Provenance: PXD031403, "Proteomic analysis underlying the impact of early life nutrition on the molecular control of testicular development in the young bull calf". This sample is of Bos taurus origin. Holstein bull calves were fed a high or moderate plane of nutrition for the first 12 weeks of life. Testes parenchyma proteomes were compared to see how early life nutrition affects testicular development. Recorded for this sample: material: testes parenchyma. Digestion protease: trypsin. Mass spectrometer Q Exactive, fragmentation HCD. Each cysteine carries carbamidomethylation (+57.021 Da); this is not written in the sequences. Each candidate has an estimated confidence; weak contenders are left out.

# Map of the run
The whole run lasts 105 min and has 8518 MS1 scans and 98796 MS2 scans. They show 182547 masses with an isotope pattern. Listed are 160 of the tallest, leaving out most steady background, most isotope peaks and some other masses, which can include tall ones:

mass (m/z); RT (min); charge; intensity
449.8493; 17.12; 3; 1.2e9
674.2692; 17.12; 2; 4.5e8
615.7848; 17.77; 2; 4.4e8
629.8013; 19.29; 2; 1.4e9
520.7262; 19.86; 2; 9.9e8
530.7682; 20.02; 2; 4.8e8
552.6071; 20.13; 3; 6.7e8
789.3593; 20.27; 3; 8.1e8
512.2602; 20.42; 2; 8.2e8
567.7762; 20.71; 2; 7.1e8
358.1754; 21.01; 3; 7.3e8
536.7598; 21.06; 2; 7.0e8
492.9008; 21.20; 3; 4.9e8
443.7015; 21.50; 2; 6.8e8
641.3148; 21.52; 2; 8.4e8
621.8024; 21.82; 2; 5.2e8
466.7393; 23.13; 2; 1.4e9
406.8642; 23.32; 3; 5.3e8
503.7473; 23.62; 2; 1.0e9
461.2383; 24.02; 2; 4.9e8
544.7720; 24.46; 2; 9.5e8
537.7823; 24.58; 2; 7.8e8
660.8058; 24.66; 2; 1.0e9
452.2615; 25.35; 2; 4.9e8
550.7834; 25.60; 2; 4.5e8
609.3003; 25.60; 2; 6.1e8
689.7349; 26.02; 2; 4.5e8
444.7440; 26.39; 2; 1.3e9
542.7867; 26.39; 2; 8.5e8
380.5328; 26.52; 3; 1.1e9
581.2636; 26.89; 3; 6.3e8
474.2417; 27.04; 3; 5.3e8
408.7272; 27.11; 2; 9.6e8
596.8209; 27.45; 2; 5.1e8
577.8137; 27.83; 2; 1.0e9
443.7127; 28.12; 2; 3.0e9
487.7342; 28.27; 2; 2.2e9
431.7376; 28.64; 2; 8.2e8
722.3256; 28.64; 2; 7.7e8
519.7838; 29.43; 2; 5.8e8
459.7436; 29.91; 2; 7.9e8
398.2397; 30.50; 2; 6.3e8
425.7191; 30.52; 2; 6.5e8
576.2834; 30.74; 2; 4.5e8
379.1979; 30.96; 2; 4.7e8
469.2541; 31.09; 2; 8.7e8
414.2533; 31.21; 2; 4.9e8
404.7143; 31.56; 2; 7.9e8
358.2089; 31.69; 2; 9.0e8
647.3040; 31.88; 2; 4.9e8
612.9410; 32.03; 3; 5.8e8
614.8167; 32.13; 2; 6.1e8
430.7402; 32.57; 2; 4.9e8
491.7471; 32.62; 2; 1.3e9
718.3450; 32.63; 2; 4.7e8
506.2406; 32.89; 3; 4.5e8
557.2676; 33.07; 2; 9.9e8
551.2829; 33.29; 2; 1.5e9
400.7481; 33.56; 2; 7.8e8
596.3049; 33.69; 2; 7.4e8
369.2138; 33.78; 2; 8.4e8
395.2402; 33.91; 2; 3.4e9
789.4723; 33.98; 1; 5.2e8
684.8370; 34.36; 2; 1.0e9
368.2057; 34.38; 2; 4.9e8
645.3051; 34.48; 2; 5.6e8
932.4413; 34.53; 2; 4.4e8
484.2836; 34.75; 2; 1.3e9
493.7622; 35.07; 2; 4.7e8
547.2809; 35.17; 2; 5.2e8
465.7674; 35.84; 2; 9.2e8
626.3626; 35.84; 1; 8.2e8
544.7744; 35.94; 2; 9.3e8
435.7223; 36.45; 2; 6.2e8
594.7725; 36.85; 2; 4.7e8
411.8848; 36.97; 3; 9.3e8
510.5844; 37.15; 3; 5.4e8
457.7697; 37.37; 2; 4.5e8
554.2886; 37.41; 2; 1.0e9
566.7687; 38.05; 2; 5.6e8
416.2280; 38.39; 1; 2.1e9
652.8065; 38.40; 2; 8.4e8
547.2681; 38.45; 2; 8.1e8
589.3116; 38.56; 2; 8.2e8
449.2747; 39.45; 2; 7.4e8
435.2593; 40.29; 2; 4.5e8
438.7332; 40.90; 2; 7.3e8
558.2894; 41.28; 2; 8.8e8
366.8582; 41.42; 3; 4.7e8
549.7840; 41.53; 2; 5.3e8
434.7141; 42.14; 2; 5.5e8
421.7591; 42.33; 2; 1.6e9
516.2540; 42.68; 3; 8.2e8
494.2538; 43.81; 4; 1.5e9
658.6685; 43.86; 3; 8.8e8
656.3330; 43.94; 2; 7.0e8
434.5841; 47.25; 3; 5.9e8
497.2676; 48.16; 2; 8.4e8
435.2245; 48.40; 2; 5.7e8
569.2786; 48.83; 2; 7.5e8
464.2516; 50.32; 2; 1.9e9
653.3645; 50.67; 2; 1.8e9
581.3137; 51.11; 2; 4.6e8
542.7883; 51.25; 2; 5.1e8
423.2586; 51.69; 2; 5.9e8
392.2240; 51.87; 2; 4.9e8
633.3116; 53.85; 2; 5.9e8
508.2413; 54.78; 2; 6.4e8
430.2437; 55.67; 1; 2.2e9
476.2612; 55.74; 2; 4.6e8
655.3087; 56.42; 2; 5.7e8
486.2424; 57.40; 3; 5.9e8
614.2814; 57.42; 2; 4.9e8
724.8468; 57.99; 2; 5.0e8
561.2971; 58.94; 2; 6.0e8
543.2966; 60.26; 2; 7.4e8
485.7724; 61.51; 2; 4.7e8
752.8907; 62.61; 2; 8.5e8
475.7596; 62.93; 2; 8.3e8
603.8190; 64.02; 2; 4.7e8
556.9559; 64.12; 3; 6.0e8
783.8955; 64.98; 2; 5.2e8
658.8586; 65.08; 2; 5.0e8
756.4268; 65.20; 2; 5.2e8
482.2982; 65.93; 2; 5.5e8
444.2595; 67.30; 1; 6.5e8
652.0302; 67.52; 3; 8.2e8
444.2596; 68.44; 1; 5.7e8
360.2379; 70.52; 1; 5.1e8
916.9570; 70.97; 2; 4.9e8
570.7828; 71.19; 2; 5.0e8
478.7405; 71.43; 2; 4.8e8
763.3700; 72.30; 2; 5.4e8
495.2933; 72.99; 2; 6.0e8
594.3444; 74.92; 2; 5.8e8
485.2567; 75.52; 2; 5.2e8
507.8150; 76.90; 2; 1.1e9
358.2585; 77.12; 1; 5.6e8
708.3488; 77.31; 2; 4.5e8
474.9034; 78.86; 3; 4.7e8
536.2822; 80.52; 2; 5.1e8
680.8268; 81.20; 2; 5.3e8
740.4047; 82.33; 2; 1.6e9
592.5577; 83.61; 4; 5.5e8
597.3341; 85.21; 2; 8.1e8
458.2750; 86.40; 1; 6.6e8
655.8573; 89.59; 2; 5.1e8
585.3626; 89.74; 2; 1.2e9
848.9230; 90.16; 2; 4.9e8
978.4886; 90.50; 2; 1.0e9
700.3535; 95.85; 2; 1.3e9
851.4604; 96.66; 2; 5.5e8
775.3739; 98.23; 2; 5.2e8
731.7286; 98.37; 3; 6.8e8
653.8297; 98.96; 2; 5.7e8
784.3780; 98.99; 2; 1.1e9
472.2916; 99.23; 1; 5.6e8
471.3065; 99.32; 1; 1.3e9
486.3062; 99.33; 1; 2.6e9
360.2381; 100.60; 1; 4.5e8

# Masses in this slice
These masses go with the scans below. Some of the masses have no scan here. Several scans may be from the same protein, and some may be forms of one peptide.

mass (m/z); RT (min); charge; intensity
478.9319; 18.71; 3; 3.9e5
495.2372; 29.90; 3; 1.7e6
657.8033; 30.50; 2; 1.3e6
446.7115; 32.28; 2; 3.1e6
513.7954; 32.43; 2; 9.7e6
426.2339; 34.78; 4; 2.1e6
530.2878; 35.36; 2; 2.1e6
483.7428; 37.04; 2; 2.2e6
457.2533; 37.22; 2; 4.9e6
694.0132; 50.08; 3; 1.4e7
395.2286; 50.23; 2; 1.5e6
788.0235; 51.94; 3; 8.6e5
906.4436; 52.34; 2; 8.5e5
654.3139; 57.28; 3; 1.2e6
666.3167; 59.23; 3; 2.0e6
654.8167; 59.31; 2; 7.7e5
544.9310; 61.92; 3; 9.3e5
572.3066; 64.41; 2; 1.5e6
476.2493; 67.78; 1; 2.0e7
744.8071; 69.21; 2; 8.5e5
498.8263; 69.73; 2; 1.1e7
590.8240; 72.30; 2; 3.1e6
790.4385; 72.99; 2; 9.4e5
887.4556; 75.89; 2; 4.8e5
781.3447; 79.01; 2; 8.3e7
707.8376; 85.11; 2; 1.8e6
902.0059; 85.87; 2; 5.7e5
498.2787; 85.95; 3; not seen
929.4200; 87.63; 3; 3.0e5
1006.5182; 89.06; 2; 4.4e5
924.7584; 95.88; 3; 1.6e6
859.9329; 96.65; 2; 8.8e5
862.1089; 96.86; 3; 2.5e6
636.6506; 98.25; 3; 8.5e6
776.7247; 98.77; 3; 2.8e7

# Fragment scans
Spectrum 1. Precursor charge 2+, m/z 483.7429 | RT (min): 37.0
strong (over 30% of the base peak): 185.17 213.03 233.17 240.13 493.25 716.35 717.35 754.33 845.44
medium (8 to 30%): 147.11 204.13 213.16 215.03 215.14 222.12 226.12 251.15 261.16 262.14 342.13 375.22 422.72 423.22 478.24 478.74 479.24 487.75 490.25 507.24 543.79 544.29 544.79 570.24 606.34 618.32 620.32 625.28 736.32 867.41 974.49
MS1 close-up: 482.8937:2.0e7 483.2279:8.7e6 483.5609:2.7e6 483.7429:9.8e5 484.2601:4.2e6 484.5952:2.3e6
Proposed peptide: VIEFSEDK (0.99)
Identified fragments: 147.11 y1 | 185.17 a2 | 213.16 b2 | 262.14 y2 | 625.28 y5 | 736.32 y6-H2O | 754.33 y6 | 867.41 y7
Likely interfering peptide: IHNQIPQITSDGK (3+, m/z 484.26): 204.13 y2 | 251.15 b2 | 493.25 b4 | 507.24 y5 | 606.34 b5 | 620.32 y6 | 845.44 y8

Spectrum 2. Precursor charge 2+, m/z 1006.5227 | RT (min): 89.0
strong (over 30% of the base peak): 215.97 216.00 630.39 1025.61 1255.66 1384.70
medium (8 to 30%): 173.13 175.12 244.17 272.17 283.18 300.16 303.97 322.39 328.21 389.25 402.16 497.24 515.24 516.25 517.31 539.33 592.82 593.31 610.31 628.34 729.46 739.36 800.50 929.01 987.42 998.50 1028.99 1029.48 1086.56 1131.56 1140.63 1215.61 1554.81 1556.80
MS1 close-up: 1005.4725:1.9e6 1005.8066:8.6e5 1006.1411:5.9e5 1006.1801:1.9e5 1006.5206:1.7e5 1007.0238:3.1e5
Proposed peptide: ALDGTGLEDDPQAVLQTIR (0.99)
Identified fragments: 175.12 y1 | 300.16 b3 | 389.25 y3 | 497.24 b6-H2O | 515.24 b6 | 517.31 y4 | 610.31 b7-H2O | 630.39 y5 | 729.46 y6 | 739.36 b8-H2O | 800.50 y7 | 987.42 b10 | 1025.61 y9 | 1140.63 y10 | 1255.66 y11 | 1384.70 y12 | 1554.81 y14

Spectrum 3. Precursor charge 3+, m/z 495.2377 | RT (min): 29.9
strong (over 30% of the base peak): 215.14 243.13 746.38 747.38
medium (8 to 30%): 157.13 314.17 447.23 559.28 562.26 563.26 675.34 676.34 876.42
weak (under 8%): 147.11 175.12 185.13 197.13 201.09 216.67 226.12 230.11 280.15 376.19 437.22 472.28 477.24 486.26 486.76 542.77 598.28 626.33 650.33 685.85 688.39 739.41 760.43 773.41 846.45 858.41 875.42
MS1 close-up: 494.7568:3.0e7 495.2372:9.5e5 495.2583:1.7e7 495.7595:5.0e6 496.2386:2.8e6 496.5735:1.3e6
Proposed peptide: SSPQMGSLHPESAR (0.90)
Identified fragments: 175.12 y1 | 280.15 y5++ | 437.22 y12+++ | 477.24 y9++ | 542.77 y10++ | 559.28 y5 | 598.28 y11-NH3++

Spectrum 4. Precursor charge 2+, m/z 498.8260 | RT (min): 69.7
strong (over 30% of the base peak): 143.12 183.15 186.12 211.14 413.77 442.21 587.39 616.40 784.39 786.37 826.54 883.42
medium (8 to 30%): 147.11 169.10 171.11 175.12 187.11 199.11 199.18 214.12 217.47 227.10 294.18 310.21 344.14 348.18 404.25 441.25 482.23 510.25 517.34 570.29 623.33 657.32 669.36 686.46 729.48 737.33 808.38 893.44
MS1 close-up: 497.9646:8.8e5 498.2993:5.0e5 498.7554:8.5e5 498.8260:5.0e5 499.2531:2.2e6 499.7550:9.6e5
Proposed peptide: AVPLVLVGTK (0.99)
Identified fragments: 143.12 a2 | 147.11 y1 | 171.11 b2 | 310.21 int(VPL) | 404.25 y4 | 413.77 y8++ | 517.34 y5 | 616.40 y6 | 729.48 y7 | 826.54 y8
Likely interfering peptide: NVDVEFFK (2+, m/z 499.25): 214.12 b2 | 294.18 y2 | 441.25 y3 | 570.29 y4 | 669.36 y5 | 784.39 y6

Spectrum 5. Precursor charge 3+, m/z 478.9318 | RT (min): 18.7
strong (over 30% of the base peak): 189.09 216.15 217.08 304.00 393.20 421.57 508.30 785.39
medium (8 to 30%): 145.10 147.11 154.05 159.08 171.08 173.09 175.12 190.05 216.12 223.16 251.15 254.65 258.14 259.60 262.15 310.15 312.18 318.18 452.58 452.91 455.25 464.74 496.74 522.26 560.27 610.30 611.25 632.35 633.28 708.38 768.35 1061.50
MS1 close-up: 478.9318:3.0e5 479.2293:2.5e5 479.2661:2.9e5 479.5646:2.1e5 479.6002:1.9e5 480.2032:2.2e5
Proposed peptide: ATHIKVPQNQNGK (0.99)
Identified fragments: 145.10 a2 | 147.11 y1 | 173.09 b2 | 310.15 b3 | 318.18 y3 | 393.20 y7++ | 421.57 y11+++ | 455.25 y12+++ | 560.27 y5 | 785.39 y7

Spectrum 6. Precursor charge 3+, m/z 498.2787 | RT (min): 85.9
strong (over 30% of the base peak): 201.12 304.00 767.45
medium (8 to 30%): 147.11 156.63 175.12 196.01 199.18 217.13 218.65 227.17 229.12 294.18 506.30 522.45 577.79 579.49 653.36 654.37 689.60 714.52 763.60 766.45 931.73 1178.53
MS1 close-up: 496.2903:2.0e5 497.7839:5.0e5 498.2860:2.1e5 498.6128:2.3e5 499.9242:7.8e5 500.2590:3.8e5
Proposed peptide: not identified

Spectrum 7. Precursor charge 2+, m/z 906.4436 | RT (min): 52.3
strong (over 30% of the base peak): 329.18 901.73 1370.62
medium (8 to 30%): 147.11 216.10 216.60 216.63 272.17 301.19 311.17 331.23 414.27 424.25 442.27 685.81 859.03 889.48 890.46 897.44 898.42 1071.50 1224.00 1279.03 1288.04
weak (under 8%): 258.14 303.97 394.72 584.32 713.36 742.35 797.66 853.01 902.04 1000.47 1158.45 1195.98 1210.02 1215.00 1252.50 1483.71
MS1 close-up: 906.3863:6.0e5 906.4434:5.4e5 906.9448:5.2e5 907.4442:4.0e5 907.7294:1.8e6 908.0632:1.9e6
Proposed peptide: QSLLPSDAGTEEGPSAPR (0.90)
Identified fragments: 216.10 b2 | 272.17 y2 | 301.19 a3 | 311.17 b3-H2O | 329.18 b3 | 414.27 a4 | 424.25 b4-H2O | 442.27 b4 | 584.32 y6 | 685.81 y14++ | 713.36 y7 | 742.35 y15++ | 897.44 prec-H2O++ | 1000.47 y10 | 1071.50 y11 | 1370.62 y14 | 1483.71 y15

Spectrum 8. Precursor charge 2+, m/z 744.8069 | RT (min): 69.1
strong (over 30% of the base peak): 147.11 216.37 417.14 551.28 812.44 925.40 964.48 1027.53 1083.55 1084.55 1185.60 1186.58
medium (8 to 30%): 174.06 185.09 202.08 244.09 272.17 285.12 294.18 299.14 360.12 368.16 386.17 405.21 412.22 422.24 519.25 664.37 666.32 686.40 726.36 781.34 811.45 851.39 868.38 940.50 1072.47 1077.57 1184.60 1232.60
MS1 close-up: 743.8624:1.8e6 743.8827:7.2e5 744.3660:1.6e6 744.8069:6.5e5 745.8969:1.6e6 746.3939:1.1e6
Proposed peptide: (ac)-MEGGFGSDFGGSGGGK (0.99)
Identified fragments: 147.11 y1 | 174.06 b1 | 202.08 int(GGS) | 244.09 int(EGG) | 360.12 b3 | 405.21 y5 | 417.14 b4 | 519.25 y7 | 666.32 y8 | 781.34 y9 | 868.38 y10 | 925.40 y11 | 1072.47 y12

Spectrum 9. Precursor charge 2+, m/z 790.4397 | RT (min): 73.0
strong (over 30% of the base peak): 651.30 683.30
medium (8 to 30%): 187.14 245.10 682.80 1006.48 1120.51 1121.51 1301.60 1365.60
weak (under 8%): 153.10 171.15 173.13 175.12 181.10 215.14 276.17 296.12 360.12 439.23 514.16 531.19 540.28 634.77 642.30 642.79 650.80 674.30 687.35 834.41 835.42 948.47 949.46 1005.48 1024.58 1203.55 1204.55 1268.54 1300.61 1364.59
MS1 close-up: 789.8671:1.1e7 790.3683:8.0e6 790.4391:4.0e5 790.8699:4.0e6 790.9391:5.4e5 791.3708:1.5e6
Proposed peptide: VVDELNVLHTELAK (0.60)
Identified fragments: 171.15 a2 | 1024.58 y9
Likely interfering peptide: TIPM(ox)DGNFFTYTR (2+, m/z 789.87): 175.12 y1 | 215.14 b2 | 276.17 y2 | 439.23 y3 | 540.28 y4 | 687.35 y5 | 834.41 y6 | 1005.48 y8 | 1120.51 y9 | 1364.59 y11

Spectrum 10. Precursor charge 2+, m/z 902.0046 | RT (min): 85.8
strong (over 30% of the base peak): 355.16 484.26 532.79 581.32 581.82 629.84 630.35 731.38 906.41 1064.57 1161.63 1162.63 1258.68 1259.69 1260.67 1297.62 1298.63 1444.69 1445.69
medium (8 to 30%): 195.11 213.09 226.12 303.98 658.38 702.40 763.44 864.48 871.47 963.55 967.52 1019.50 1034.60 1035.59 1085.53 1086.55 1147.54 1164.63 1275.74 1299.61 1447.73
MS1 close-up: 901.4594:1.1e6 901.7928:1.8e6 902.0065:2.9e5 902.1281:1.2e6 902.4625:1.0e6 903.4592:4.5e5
Proposed peptide: LNQTALQAVTPITSFAK (0.90)
Identified fragments: 581.82 y11++ | 763.44 y7 | 864.48 y8 | 963.55 y9 | 1034.60 y10 | 1162.63 y11 | 1275.74 y12
Likely interfering peptide: VREAFQPQEPDFPPPPPDLEQLR (3+, m/z 901.46): 658.38 y5 | 731.38 b6 | 967.52 y8 | 1064.57 y9 | 1085.53 b9 | 1161.63 y10 | 1258.68 y11 | 1297.62 b11 | 1444.69 b12

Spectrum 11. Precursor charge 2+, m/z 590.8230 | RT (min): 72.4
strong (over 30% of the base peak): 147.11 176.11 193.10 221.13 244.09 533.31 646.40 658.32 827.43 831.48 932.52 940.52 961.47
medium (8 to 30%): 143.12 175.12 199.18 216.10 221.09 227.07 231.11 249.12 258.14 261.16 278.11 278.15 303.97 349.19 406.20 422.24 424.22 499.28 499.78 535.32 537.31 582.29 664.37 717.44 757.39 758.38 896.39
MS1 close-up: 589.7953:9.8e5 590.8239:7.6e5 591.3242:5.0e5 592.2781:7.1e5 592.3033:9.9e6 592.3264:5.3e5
Proposed peptide: FTTNAIALAMK (0.99)
Identified fragments: 147.11 y1 | 221.13 a2 | 231.11 b2-H2O | 249.12 b2 | 278.15 y2 | 349.19 y3 | 533.31 y5 | 646.40 y6 | 831.48 y8 | 932.52 y9
Likely interfering peptide: GYGFVSFYNK (2+, m/z 591.28): 221.09 b2 | 261.16 y2 | 278.11 b3 | 424.22 y3 | 658.32 y5 | 757.39 y6 | 961.47 y8

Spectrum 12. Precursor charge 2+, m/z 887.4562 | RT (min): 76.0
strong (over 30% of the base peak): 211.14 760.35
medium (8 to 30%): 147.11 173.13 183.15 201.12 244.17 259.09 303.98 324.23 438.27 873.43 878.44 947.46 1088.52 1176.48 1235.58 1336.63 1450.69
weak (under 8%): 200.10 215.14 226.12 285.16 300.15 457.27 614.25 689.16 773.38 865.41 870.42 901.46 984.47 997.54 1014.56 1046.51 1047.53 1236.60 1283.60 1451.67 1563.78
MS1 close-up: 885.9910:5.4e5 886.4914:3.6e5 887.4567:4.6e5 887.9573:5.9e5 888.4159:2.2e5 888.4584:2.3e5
Proposed peptide: PLLNTFSQLPGSENEK (0.99)
Identified fragments: 147.11 y1 | 183.15 a2 | 211.14 b2 | 324.23 b3 | 438.27 b4 | 760.35 y7 | 773.38 y14-H2O++ | 873.43 y8 | 878.44 prec-H2O++ | 984.47 y9-NH3 | 997.54 b9-NH3 | 1014.56 b9 | 1088.52 y10 | 1235.58 y11 | 1336.63 y12 | 1450.69 y13 | 1563.78 y14

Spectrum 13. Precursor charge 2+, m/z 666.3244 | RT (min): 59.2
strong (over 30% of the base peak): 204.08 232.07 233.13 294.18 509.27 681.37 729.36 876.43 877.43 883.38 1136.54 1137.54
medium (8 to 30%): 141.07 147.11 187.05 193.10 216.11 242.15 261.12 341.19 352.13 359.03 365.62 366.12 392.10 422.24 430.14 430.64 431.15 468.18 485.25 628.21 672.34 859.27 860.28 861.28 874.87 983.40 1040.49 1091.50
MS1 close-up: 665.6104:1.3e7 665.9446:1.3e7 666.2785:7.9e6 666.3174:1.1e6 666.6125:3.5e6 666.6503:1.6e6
Proposed peptide: no confident match
A peptide near this m/z would explain some peaks: CACSNHEPYFGYSGAFK (3+, m/z 665.61): 147.11 y1 | 232.07 b2 | 294.18 y2 | 392.10 b3 | 422.24 y4 | 509.27 y5 | 729.36 y7 | 876.43 y8 | 1136.54 y10

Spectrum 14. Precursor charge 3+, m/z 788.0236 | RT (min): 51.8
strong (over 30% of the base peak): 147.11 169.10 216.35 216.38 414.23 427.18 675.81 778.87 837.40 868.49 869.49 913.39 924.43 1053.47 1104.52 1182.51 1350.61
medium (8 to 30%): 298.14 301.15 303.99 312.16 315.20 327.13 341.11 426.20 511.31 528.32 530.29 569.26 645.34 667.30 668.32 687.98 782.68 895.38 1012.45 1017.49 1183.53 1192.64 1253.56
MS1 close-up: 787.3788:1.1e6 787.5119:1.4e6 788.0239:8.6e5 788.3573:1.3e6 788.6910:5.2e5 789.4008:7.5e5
Proposed peptide: ESQPVDEGAVPAEESPTFSEEK (0.90)
Identified fragments: 147.11 y1 | 298.14 int(PAE) | 312.16 int(PVD) | 327.13 b3-H2O | 427.18 int(PAEE) | 569.26 int(PVDEGA) | 667.30 y12-NH3++ | 675.81 y12++ | 837.40 y7 | 895.38 b9-H2O | 913.39 b9 | 924.43 y8 | 1012.45 b10 | 1053.47 y9 | 1182.51 y10 | 1253.56 y11 | 1350.61 y12

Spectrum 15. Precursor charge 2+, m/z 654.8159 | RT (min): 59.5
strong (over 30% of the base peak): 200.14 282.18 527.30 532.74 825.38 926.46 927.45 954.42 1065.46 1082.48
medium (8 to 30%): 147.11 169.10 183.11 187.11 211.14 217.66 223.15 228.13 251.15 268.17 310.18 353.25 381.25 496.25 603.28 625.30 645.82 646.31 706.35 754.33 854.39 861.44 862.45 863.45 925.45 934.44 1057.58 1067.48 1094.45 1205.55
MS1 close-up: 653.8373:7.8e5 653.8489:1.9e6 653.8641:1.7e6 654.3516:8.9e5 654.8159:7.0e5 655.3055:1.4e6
Proposed peptide: QLTEMGFPETR (0.60)
Identified fragments: 603.28 b5 | 645.82 prec-H2O++ | 646.31 prec-NH3++ | 706.35 y6 | 1067.48 y9
Likely interfering peptide: NLQEAEEWYK (2+, m/z 655.31): 147.11 y1 | 228.13 b2 | 310.18 y2 | 496.25 y3 | 625.30 y4 | 825.38 y6 | 954.42 y7 | 1082.48 y8

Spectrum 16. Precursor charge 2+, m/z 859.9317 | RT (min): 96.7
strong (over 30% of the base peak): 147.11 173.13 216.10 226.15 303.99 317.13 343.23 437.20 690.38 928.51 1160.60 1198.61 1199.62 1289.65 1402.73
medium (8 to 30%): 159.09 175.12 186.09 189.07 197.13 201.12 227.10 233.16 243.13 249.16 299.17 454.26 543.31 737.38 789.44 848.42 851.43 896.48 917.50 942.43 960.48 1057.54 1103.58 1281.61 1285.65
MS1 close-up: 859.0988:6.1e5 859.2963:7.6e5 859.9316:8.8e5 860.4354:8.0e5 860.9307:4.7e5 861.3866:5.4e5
Proposed peptide: MGQLEGWQVFAEPKV (0.99)
Identified fragments: 159.09 imm(W) | 186.09 int(GQ) | 189.07 b2 | 226.15 int(PK) | 227.10 int(EP) | 243.13 int(LE) | 299.17 int(GQL) | 317.13 b3 | 343.23 y3 | 454.26 y4-H2O | 543.31 y5 | 690.38 y6 | 789.44 y7 | 851.43 prec-NH3++ | 917.50 y8 | 1103.58 y9 | 1160.60 y10 | 1289.65 y11 | 1402.73 y12

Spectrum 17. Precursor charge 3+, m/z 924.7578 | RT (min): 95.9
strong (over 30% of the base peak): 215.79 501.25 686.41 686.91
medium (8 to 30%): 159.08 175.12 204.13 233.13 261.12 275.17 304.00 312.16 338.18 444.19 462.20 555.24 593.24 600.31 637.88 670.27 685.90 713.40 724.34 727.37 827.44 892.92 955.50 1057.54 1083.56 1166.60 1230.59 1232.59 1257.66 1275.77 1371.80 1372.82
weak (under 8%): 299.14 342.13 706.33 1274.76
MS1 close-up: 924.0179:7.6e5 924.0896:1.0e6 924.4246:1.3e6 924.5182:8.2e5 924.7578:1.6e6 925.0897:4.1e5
Proposed peptide: SAASYMLFDPEDNVM(ox)QQNLVYYR picked at isotope +2 (0.99)
Identified fragments: 159.08 b2 | 175.12 y1 | 299.14 b4-H2O | 338.18 y2 | 342.13 int(DPE) | 462.20 b5-H2O | 501.25 y3 | 555.24 int(PEDNV) | 593.24 b6-H2O | 600.31 y4 | 706.33 b7-H2O | 713.40 y5 | 724.34 b7 | 827.44 y6 | 892.92 y14++ | 955.50 y7 | 1083.56 y8 | 1166.60 y9-CH4SO | 1230.59 y9

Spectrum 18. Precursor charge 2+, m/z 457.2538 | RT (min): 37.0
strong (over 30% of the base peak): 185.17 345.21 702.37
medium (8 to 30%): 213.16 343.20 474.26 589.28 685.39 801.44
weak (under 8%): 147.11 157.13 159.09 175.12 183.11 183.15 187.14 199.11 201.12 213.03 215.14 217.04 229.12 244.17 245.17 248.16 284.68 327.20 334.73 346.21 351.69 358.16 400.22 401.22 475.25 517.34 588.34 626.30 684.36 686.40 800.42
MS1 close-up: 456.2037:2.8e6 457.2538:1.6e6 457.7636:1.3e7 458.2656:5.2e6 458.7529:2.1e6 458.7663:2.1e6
Proposed peptide: LDPLEQAK (0.90)
Identified fragments: 147.11 y1 | 201.12 a2 | 229.12 b2 | 343.20 y6++ | 346.21 y3 | 475.25 y4 | 588.34 y5 | 685.39 y6 | 800.42 y7

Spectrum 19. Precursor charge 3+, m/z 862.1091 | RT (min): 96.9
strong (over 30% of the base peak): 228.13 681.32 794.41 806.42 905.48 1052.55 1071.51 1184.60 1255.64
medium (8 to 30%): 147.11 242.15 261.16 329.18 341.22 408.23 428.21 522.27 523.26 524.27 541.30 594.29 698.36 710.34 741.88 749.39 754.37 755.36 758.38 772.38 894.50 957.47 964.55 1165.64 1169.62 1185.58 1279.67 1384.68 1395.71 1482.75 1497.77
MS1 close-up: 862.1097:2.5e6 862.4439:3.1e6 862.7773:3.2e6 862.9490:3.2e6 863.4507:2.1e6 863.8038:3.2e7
Proposed peptide: QKVEGTEPTTSFNLFVGNLNFNK (0.99)
Identified fragments: 147.11 y1 | 228.13 int(NL) | 261.16 y2 | 408.23 y3 | 522.27 y4 | 710.34 b13++ | 749.39 y6 | 754.37 b7-H2O | 755.36 b7-NH3 | 758.38 b14-NH3++ | 772.38 b7 | 806.42 y7 | 905.48 y8 | 1052.55 y9 | 1071.51 b10 | 1165.64 y10 | 1279.67 y11

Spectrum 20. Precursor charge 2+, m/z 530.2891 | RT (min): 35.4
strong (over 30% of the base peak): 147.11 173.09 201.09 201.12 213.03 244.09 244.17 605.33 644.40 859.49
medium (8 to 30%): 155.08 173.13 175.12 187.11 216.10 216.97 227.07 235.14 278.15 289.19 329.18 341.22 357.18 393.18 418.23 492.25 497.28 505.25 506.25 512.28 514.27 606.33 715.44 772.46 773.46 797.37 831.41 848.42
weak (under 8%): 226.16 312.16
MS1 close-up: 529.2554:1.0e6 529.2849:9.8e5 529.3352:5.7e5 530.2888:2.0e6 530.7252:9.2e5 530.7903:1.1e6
Proposed peptide: AESGALIEAAK (0.99)
Identified fragments: 147.11 y1 | 173.09 a2 | 201.09 b2 | 201.12 y2-NH3 | 216.10 int(SGA) | 289.19 y3 | 329.18 int(SGAL) | 418.23 y4 | 644.40 y6 | 715.44 y7 | 772.46 y8 | 859.49 y9

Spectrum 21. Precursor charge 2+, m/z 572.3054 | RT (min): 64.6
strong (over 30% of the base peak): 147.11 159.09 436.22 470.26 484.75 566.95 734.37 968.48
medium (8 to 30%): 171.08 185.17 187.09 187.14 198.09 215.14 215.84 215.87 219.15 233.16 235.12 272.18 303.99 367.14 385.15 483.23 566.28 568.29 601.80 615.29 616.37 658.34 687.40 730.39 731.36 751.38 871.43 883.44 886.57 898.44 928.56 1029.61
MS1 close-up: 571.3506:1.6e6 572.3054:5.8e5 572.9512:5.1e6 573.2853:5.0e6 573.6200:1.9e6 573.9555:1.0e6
Proposed peptide: FLELHLEDK (0.90)
Identified fragments: 147.11 y1 | 233.16 a2 | 883.44 y7
Likely interfering peptide: QSWLAYPHYTPPEK (3+, m/z 572.95): 470.26 y4 | 734.37 y6 | 871.43 y7 | 968.48 y8

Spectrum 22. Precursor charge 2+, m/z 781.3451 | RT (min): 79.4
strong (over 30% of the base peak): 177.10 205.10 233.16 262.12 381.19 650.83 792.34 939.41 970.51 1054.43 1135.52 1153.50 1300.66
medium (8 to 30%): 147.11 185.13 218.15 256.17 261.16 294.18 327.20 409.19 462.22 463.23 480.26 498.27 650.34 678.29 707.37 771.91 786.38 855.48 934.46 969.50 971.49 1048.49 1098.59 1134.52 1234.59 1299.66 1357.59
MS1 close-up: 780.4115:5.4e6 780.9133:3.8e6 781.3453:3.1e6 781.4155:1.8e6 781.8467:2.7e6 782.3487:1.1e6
Proposed peptide: GFGFVDFNSEEDAK (0.99)
Identified fragments: 147.11 y1 | 177.10 a2 | 205.10 b2 | 218.15 y2 | 262.12 b3 | 381.19 a4 | 409.19 b4 | 462.22 y4 | 678.29 y6 | 792.34 y7 | 939.41 y8 | 1054.43 y9 | 1153.50 y10 | 1357.59 y12
Likely interfering peptide: LAAAVSNFGYDLYR (2+, m/z 780.40): 185.13 b2 | 256.17 b3 | 327.20 b4 | 786.38 y6 | 1134.52 y9

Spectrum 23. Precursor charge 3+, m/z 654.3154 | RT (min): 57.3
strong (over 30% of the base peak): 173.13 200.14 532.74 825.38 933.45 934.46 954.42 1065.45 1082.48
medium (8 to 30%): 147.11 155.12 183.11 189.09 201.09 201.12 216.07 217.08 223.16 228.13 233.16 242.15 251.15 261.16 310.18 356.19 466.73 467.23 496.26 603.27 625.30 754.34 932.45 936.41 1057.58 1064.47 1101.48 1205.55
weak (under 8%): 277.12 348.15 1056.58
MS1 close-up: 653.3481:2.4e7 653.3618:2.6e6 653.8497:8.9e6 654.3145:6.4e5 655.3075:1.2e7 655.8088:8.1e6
Proposed peptide: TVFEALQAPACHENM(ox)VK (0.60)
Identified fragments: 147.11 y1 | 173.13 a2 | 183.11 b2-H2O | 201.12 b2 | 1101.48 y9
Likely interfering peptide: NLQEAEEWYK (2+, m/z 655.31): 228.13 b2 | 310.18 y2 | 356.19 b3 | 496.26 y3 | 625.30 y4 | 754.34 y5 | 825.38 y6 | 954.42 y7 | 1082.48 y8

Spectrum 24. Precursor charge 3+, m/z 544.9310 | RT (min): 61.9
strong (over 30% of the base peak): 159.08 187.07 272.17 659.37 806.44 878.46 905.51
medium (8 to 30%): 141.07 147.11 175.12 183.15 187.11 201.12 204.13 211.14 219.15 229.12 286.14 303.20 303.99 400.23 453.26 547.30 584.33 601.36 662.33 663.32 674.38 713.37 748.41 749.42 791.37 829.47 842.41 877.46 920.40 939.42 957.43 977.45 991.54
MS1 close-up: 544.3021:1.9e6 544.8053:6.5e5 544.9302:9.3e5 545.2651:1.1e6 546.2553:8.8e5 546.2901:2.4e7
Proposed peptide: ARWGLEEEDFQPR (0.99)
Identified fragments: 175.12 y1 | 272.17 y2 | 400.23 y3 | 547.30 y4 | 584.33 b5 | 662.33 y5 | 713.37 b6 | 791.37 y6 | 842.41 b7 | 920.40 y7

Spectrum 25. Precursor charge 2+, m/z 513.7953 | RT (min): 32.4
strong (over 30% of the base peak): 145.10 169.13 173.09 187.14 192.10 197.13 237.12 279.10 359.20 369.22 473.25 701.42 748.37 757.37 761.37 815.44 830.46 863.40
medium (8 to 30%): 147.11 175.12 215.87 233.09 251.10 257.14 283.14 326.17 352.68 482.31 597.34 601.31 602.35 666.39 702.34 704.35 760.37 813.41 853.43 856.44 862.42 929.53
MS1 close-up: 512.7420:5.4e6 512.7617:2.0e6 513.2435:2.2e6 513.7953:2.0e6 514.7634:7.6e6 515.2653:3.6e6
Proposed peptide: PVEVSPAVTK (0.99)
Identified fragments: 147.11 y1 | 169.13 a2 | 197.13 b2 | 326.17 b3 | 602.35 y6 | 701.42 y7 | 830.46 y8 | 929.53 y9

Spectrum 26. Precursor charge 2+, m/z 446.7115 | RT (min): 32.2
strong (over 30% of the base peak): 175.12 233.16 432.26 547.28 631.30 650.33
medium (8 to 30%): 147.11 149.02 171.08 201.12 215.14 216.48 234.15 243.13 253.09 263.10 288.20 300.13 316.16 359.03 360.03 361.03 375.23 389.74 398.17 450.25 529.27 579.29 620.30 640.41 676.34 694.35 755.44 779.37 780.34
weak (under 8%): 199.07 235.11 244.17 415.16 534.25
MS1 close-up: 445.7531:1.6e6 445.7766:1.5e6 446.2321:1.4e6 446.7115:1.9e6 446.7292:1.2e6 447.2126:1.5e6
Proposed peptide: E(-h2o)SFDGSIR (0.45); ES(-h2o)FDGSIR (0.40)
The site of the modification is ambiguous.
Identified fragments for the leading candidate: 171.08 a2 | 175.12 y1 | 199.07 b2 | 288.20 y2 | 375.23 y3 | 432.26 y4 | 529.27 y5-H2O | 547.28 y5 | 676.34 y6-H2O | 694.35 y6

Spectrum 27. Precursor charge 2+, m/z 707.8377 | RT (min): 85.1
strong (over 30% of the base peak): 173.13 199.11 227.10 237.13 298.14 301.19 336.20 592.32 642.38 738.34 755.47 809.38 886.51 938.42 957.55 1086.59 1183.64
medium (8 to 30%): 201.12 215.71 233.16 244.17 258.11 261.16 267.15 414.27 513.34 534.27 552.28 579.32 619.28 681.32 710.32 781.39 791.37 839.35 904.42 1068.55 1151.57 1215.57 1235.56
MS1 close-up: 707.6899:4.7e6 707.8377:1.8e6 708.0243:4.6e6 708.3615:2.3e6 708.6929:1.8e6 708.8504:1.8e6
Proposed peptide: LFMAQALQEYNS (0.60)
Identified fragments: 233.16 a2 | 261.16 b2

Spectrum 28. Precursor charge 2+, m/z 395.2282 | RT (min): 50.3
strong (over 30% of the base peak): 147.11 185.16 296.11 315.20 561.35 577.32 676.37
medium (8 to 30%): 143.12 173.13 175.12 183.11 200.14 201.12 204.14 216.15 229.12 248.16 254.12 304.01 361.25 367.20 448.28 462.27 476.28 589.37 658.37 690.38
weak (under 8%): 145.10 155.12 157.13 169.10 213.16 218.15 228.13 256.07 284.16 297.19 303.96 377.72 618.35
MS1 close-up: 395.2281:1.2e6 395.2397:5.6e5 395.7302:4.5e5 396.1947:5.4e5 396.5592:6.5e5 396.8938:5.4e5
Proposed peptide: IDVFPAK (0.99)
Identified fragments: 147.11 y1 | 169.10 int(PA) | 200.14 y2-H2O | 201.12 a2 | 218.15 y2 | 229.12 b2 | 297.19 y3-H2O | 315.20 y3 | 462.27 y4 | 676.37 y6

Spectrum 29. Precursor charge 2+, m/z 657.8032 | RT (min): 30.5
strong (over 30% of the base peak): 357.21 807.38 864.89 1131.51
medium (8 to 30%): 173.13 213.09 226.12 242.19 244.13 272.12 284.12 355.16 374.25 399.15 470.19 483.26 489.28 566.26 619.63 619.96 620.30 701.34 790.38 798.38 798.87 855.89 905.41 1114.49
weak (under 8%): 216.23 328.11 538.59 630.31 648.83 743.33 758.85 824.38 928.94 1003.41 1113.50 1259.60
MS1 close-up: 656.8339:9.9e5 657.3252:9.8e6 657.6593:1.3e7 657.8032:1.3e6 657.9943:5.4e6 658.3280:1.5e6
Proposed peptide: SINNDTTYCVK (0.60)
Identified fragments: 173.13 a2 | 1114.49 y9

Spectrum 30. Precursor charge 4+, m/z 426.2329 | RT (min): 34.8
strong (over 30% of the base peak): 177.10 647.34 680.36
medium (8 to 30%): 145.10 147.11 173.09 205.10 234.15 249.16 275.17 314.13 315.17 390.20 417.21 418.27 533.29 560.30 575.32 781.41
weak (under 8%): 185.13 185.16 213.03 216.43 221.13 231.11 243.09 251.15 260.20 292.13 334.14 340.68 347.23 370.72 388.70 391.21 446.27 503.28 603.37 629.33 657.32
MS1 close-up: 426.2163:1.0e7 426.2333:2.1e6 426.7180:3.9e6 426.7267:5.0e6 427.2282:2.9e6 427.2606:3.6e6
Proposed peptide: VIYPGHGPVIHNAEAK (0.60)
Identified fragments: 147.11 y1 | 185.16 a2
Likely interfering peptide: GFSGLDGAK (2+, m/z 426.22): 205.10 b2 | 275.17 y3 | 292.13 b3 | 390.20 y4 | 503.28 y5 | 560.30 y6 | 647.34 y7

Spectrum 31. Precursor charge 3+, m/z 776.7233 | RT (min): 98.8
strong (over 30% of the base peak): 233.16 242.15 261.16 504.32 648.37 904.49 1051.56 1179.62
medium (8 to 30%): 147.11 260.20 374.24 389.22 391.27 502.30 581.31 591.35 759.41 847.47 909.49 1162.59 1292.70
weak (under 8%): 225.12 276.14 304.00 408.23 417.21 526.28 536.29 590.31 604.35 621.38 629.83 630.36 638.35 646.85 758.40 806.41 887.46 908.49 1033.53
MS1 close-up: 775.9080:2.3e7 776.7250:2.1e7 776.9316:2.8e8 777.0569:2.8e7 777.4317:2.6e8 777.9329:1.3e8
Compared with scan 19, this peptide measures about 256.16 Da lighter. Recurring here: scan 19's y1, y2, y3 and y7.
Proposed peptide: VEGTEPTTSFNLFVGNLNFNK (0.60)
Identified fragments: 147.11 y1 | 261.16 y2 | 408.23 y3 | 806.41 y7

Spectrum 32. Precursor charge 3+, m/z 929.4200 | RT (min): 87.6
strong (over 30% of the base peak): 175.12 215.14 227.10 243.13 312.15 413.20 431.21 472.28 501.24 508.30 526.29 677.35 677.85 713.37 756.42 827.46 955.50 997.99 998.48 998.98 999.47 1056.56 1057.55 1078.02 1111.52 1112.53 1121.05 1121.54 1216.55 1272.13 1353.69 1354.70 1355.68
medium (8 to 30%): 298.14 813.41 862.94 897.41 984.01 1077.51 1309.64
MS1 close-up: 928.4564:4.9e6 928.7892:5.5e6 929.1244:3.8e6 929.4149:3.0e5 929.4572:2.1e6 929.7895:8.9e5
Proposed peptide: SAASYM(ox)LFDPEDNVM(ox)QQNLVYYR (0.60)
Identified fragments: 175.12 y1 | 501.24 y3 | 827.46 y6 | 955.50 y7

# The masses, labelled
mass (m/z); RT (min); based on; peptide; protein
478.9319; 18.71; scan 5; ATHIKVPQNQNGK; NCL
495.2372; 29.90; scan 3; SSPQMGSLHPESAR; Zinc finger protein 75D (A0A3Q1NKX0)
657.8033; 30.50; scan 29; SINNDTTYCVK (uncertain); LACTB2, if the peptide is right
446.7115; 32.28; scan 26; E(-h2o)SFDGSIR (site uncertain); NCL
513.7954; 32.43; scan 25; PVEVSPAVTK; SPART
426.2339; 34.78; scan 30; VIYPGHGPVIHNAEAK (uncertain); LACTB2, if the peptide is right
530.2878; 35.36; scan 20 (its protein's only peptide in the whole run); AESGALIEAAK; CNOT10 (rests on one peptide)
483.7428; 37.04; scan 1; VIEFSEDK; TJAP1
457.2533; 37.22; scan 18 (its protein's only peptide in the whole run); LDPLEQAK; C1D (rests on one peptide)
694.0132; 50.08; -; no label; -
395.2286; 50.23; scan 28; IDVFPAK; PLCG1
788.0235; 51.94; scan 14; ESQPVDEGAVPAEESPTFSEEK; Zinc finger protein 75D (A0A3Q1NKX0)
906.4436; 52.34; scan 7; QSLLPSDAGTEEGPSAPR; TJAP1
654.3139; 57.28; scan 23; TVFEALQAPACHENM(ox)VK (uncertain); AP2A1, if the peptide is right
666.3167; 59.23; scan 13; no label; -
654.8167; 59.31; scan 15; QLTEMGFPETR (uncertain); UBAC1, if the peptide is right
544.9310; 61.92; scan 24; ARWGLEEEDFQPR; P3H4
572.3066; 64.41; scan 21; FLELHLEDK; DPH6
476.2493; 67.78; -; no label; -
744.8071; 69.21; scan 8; (ac)-MEGGFGSDFGGSGGGK; TIMM13
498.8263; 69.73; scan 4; AVPLVLVGTK; Ras-related protein Rap-2a-like (A0AAA9S8Q5)
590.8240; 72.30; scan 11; FTTNAIALAMK; PSMB9
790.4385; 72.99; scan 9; VVDELNVLHTELAK (uncertain); APPL2, if the peptide is right
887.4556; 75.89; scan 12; PLLNTFSQLPGSENEK; THOC1
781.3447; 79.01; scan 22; GFGFVDFNSEEDAK; NCL
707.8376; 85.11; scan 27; LFMAQALQEYNS (uncertain); EIF3H, if the peptide is right
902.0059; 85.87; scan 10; LNQTALQAVTPITSFAK; APPL2
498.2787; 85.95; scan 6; no label; -
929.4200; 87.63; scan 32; SAASYM(ox)LFDPEDNVM(ox)QQNLVYYR (uncertain); P3H4, if the peptide is right
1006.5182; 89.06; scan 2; ALDGTGLEDDPQAVLQTIR; QSOX2
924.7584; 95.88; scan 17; SAASYMLFDPEDNVM(ox)QQNLVYYR picked at isotope +2; P3H4
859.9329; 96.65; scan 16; MGQLEGWQVFAEPKV; NDUFA11
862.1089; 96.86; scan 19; QKVEGTEPTTSFNLFVGNLNFNK; NCL
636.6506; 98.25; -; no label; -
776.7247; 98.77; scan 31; VEGTEPTTSFNLFVGNLNFNK (uncertain); NCL, if the peptide is right

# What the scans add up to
- Scans 1 and 7: 2 peptides of Tight junction associated protein 1 (TJAP1, A0A3Q1M4E6). These scans cover residues 331-338 and 498-515 of its 558 residues.
- Scans 3 and 14: 2 peptides of Zinc finger protein 75D (LOC100851913, A0A3Q1NKX0). These scans cover residues 48-61 and 205-226 of its 350 residues.
- Scans 5, 19, 22 and 26: 4 peptides of Nucleolin (NCL, E1B8K6). These scans cover residues 306-328, 519-531, 600-607 and 621-634 of its 710 residues. Scan 31 may belong here too.
- Scans 17 and 24: 2 peptides of Endoplasmic reticulum protein SC65 (P3H4, F1MC10). These scans cover residues 320-342 and 346-358 of its 442 residues. Scan 32 may belong here too.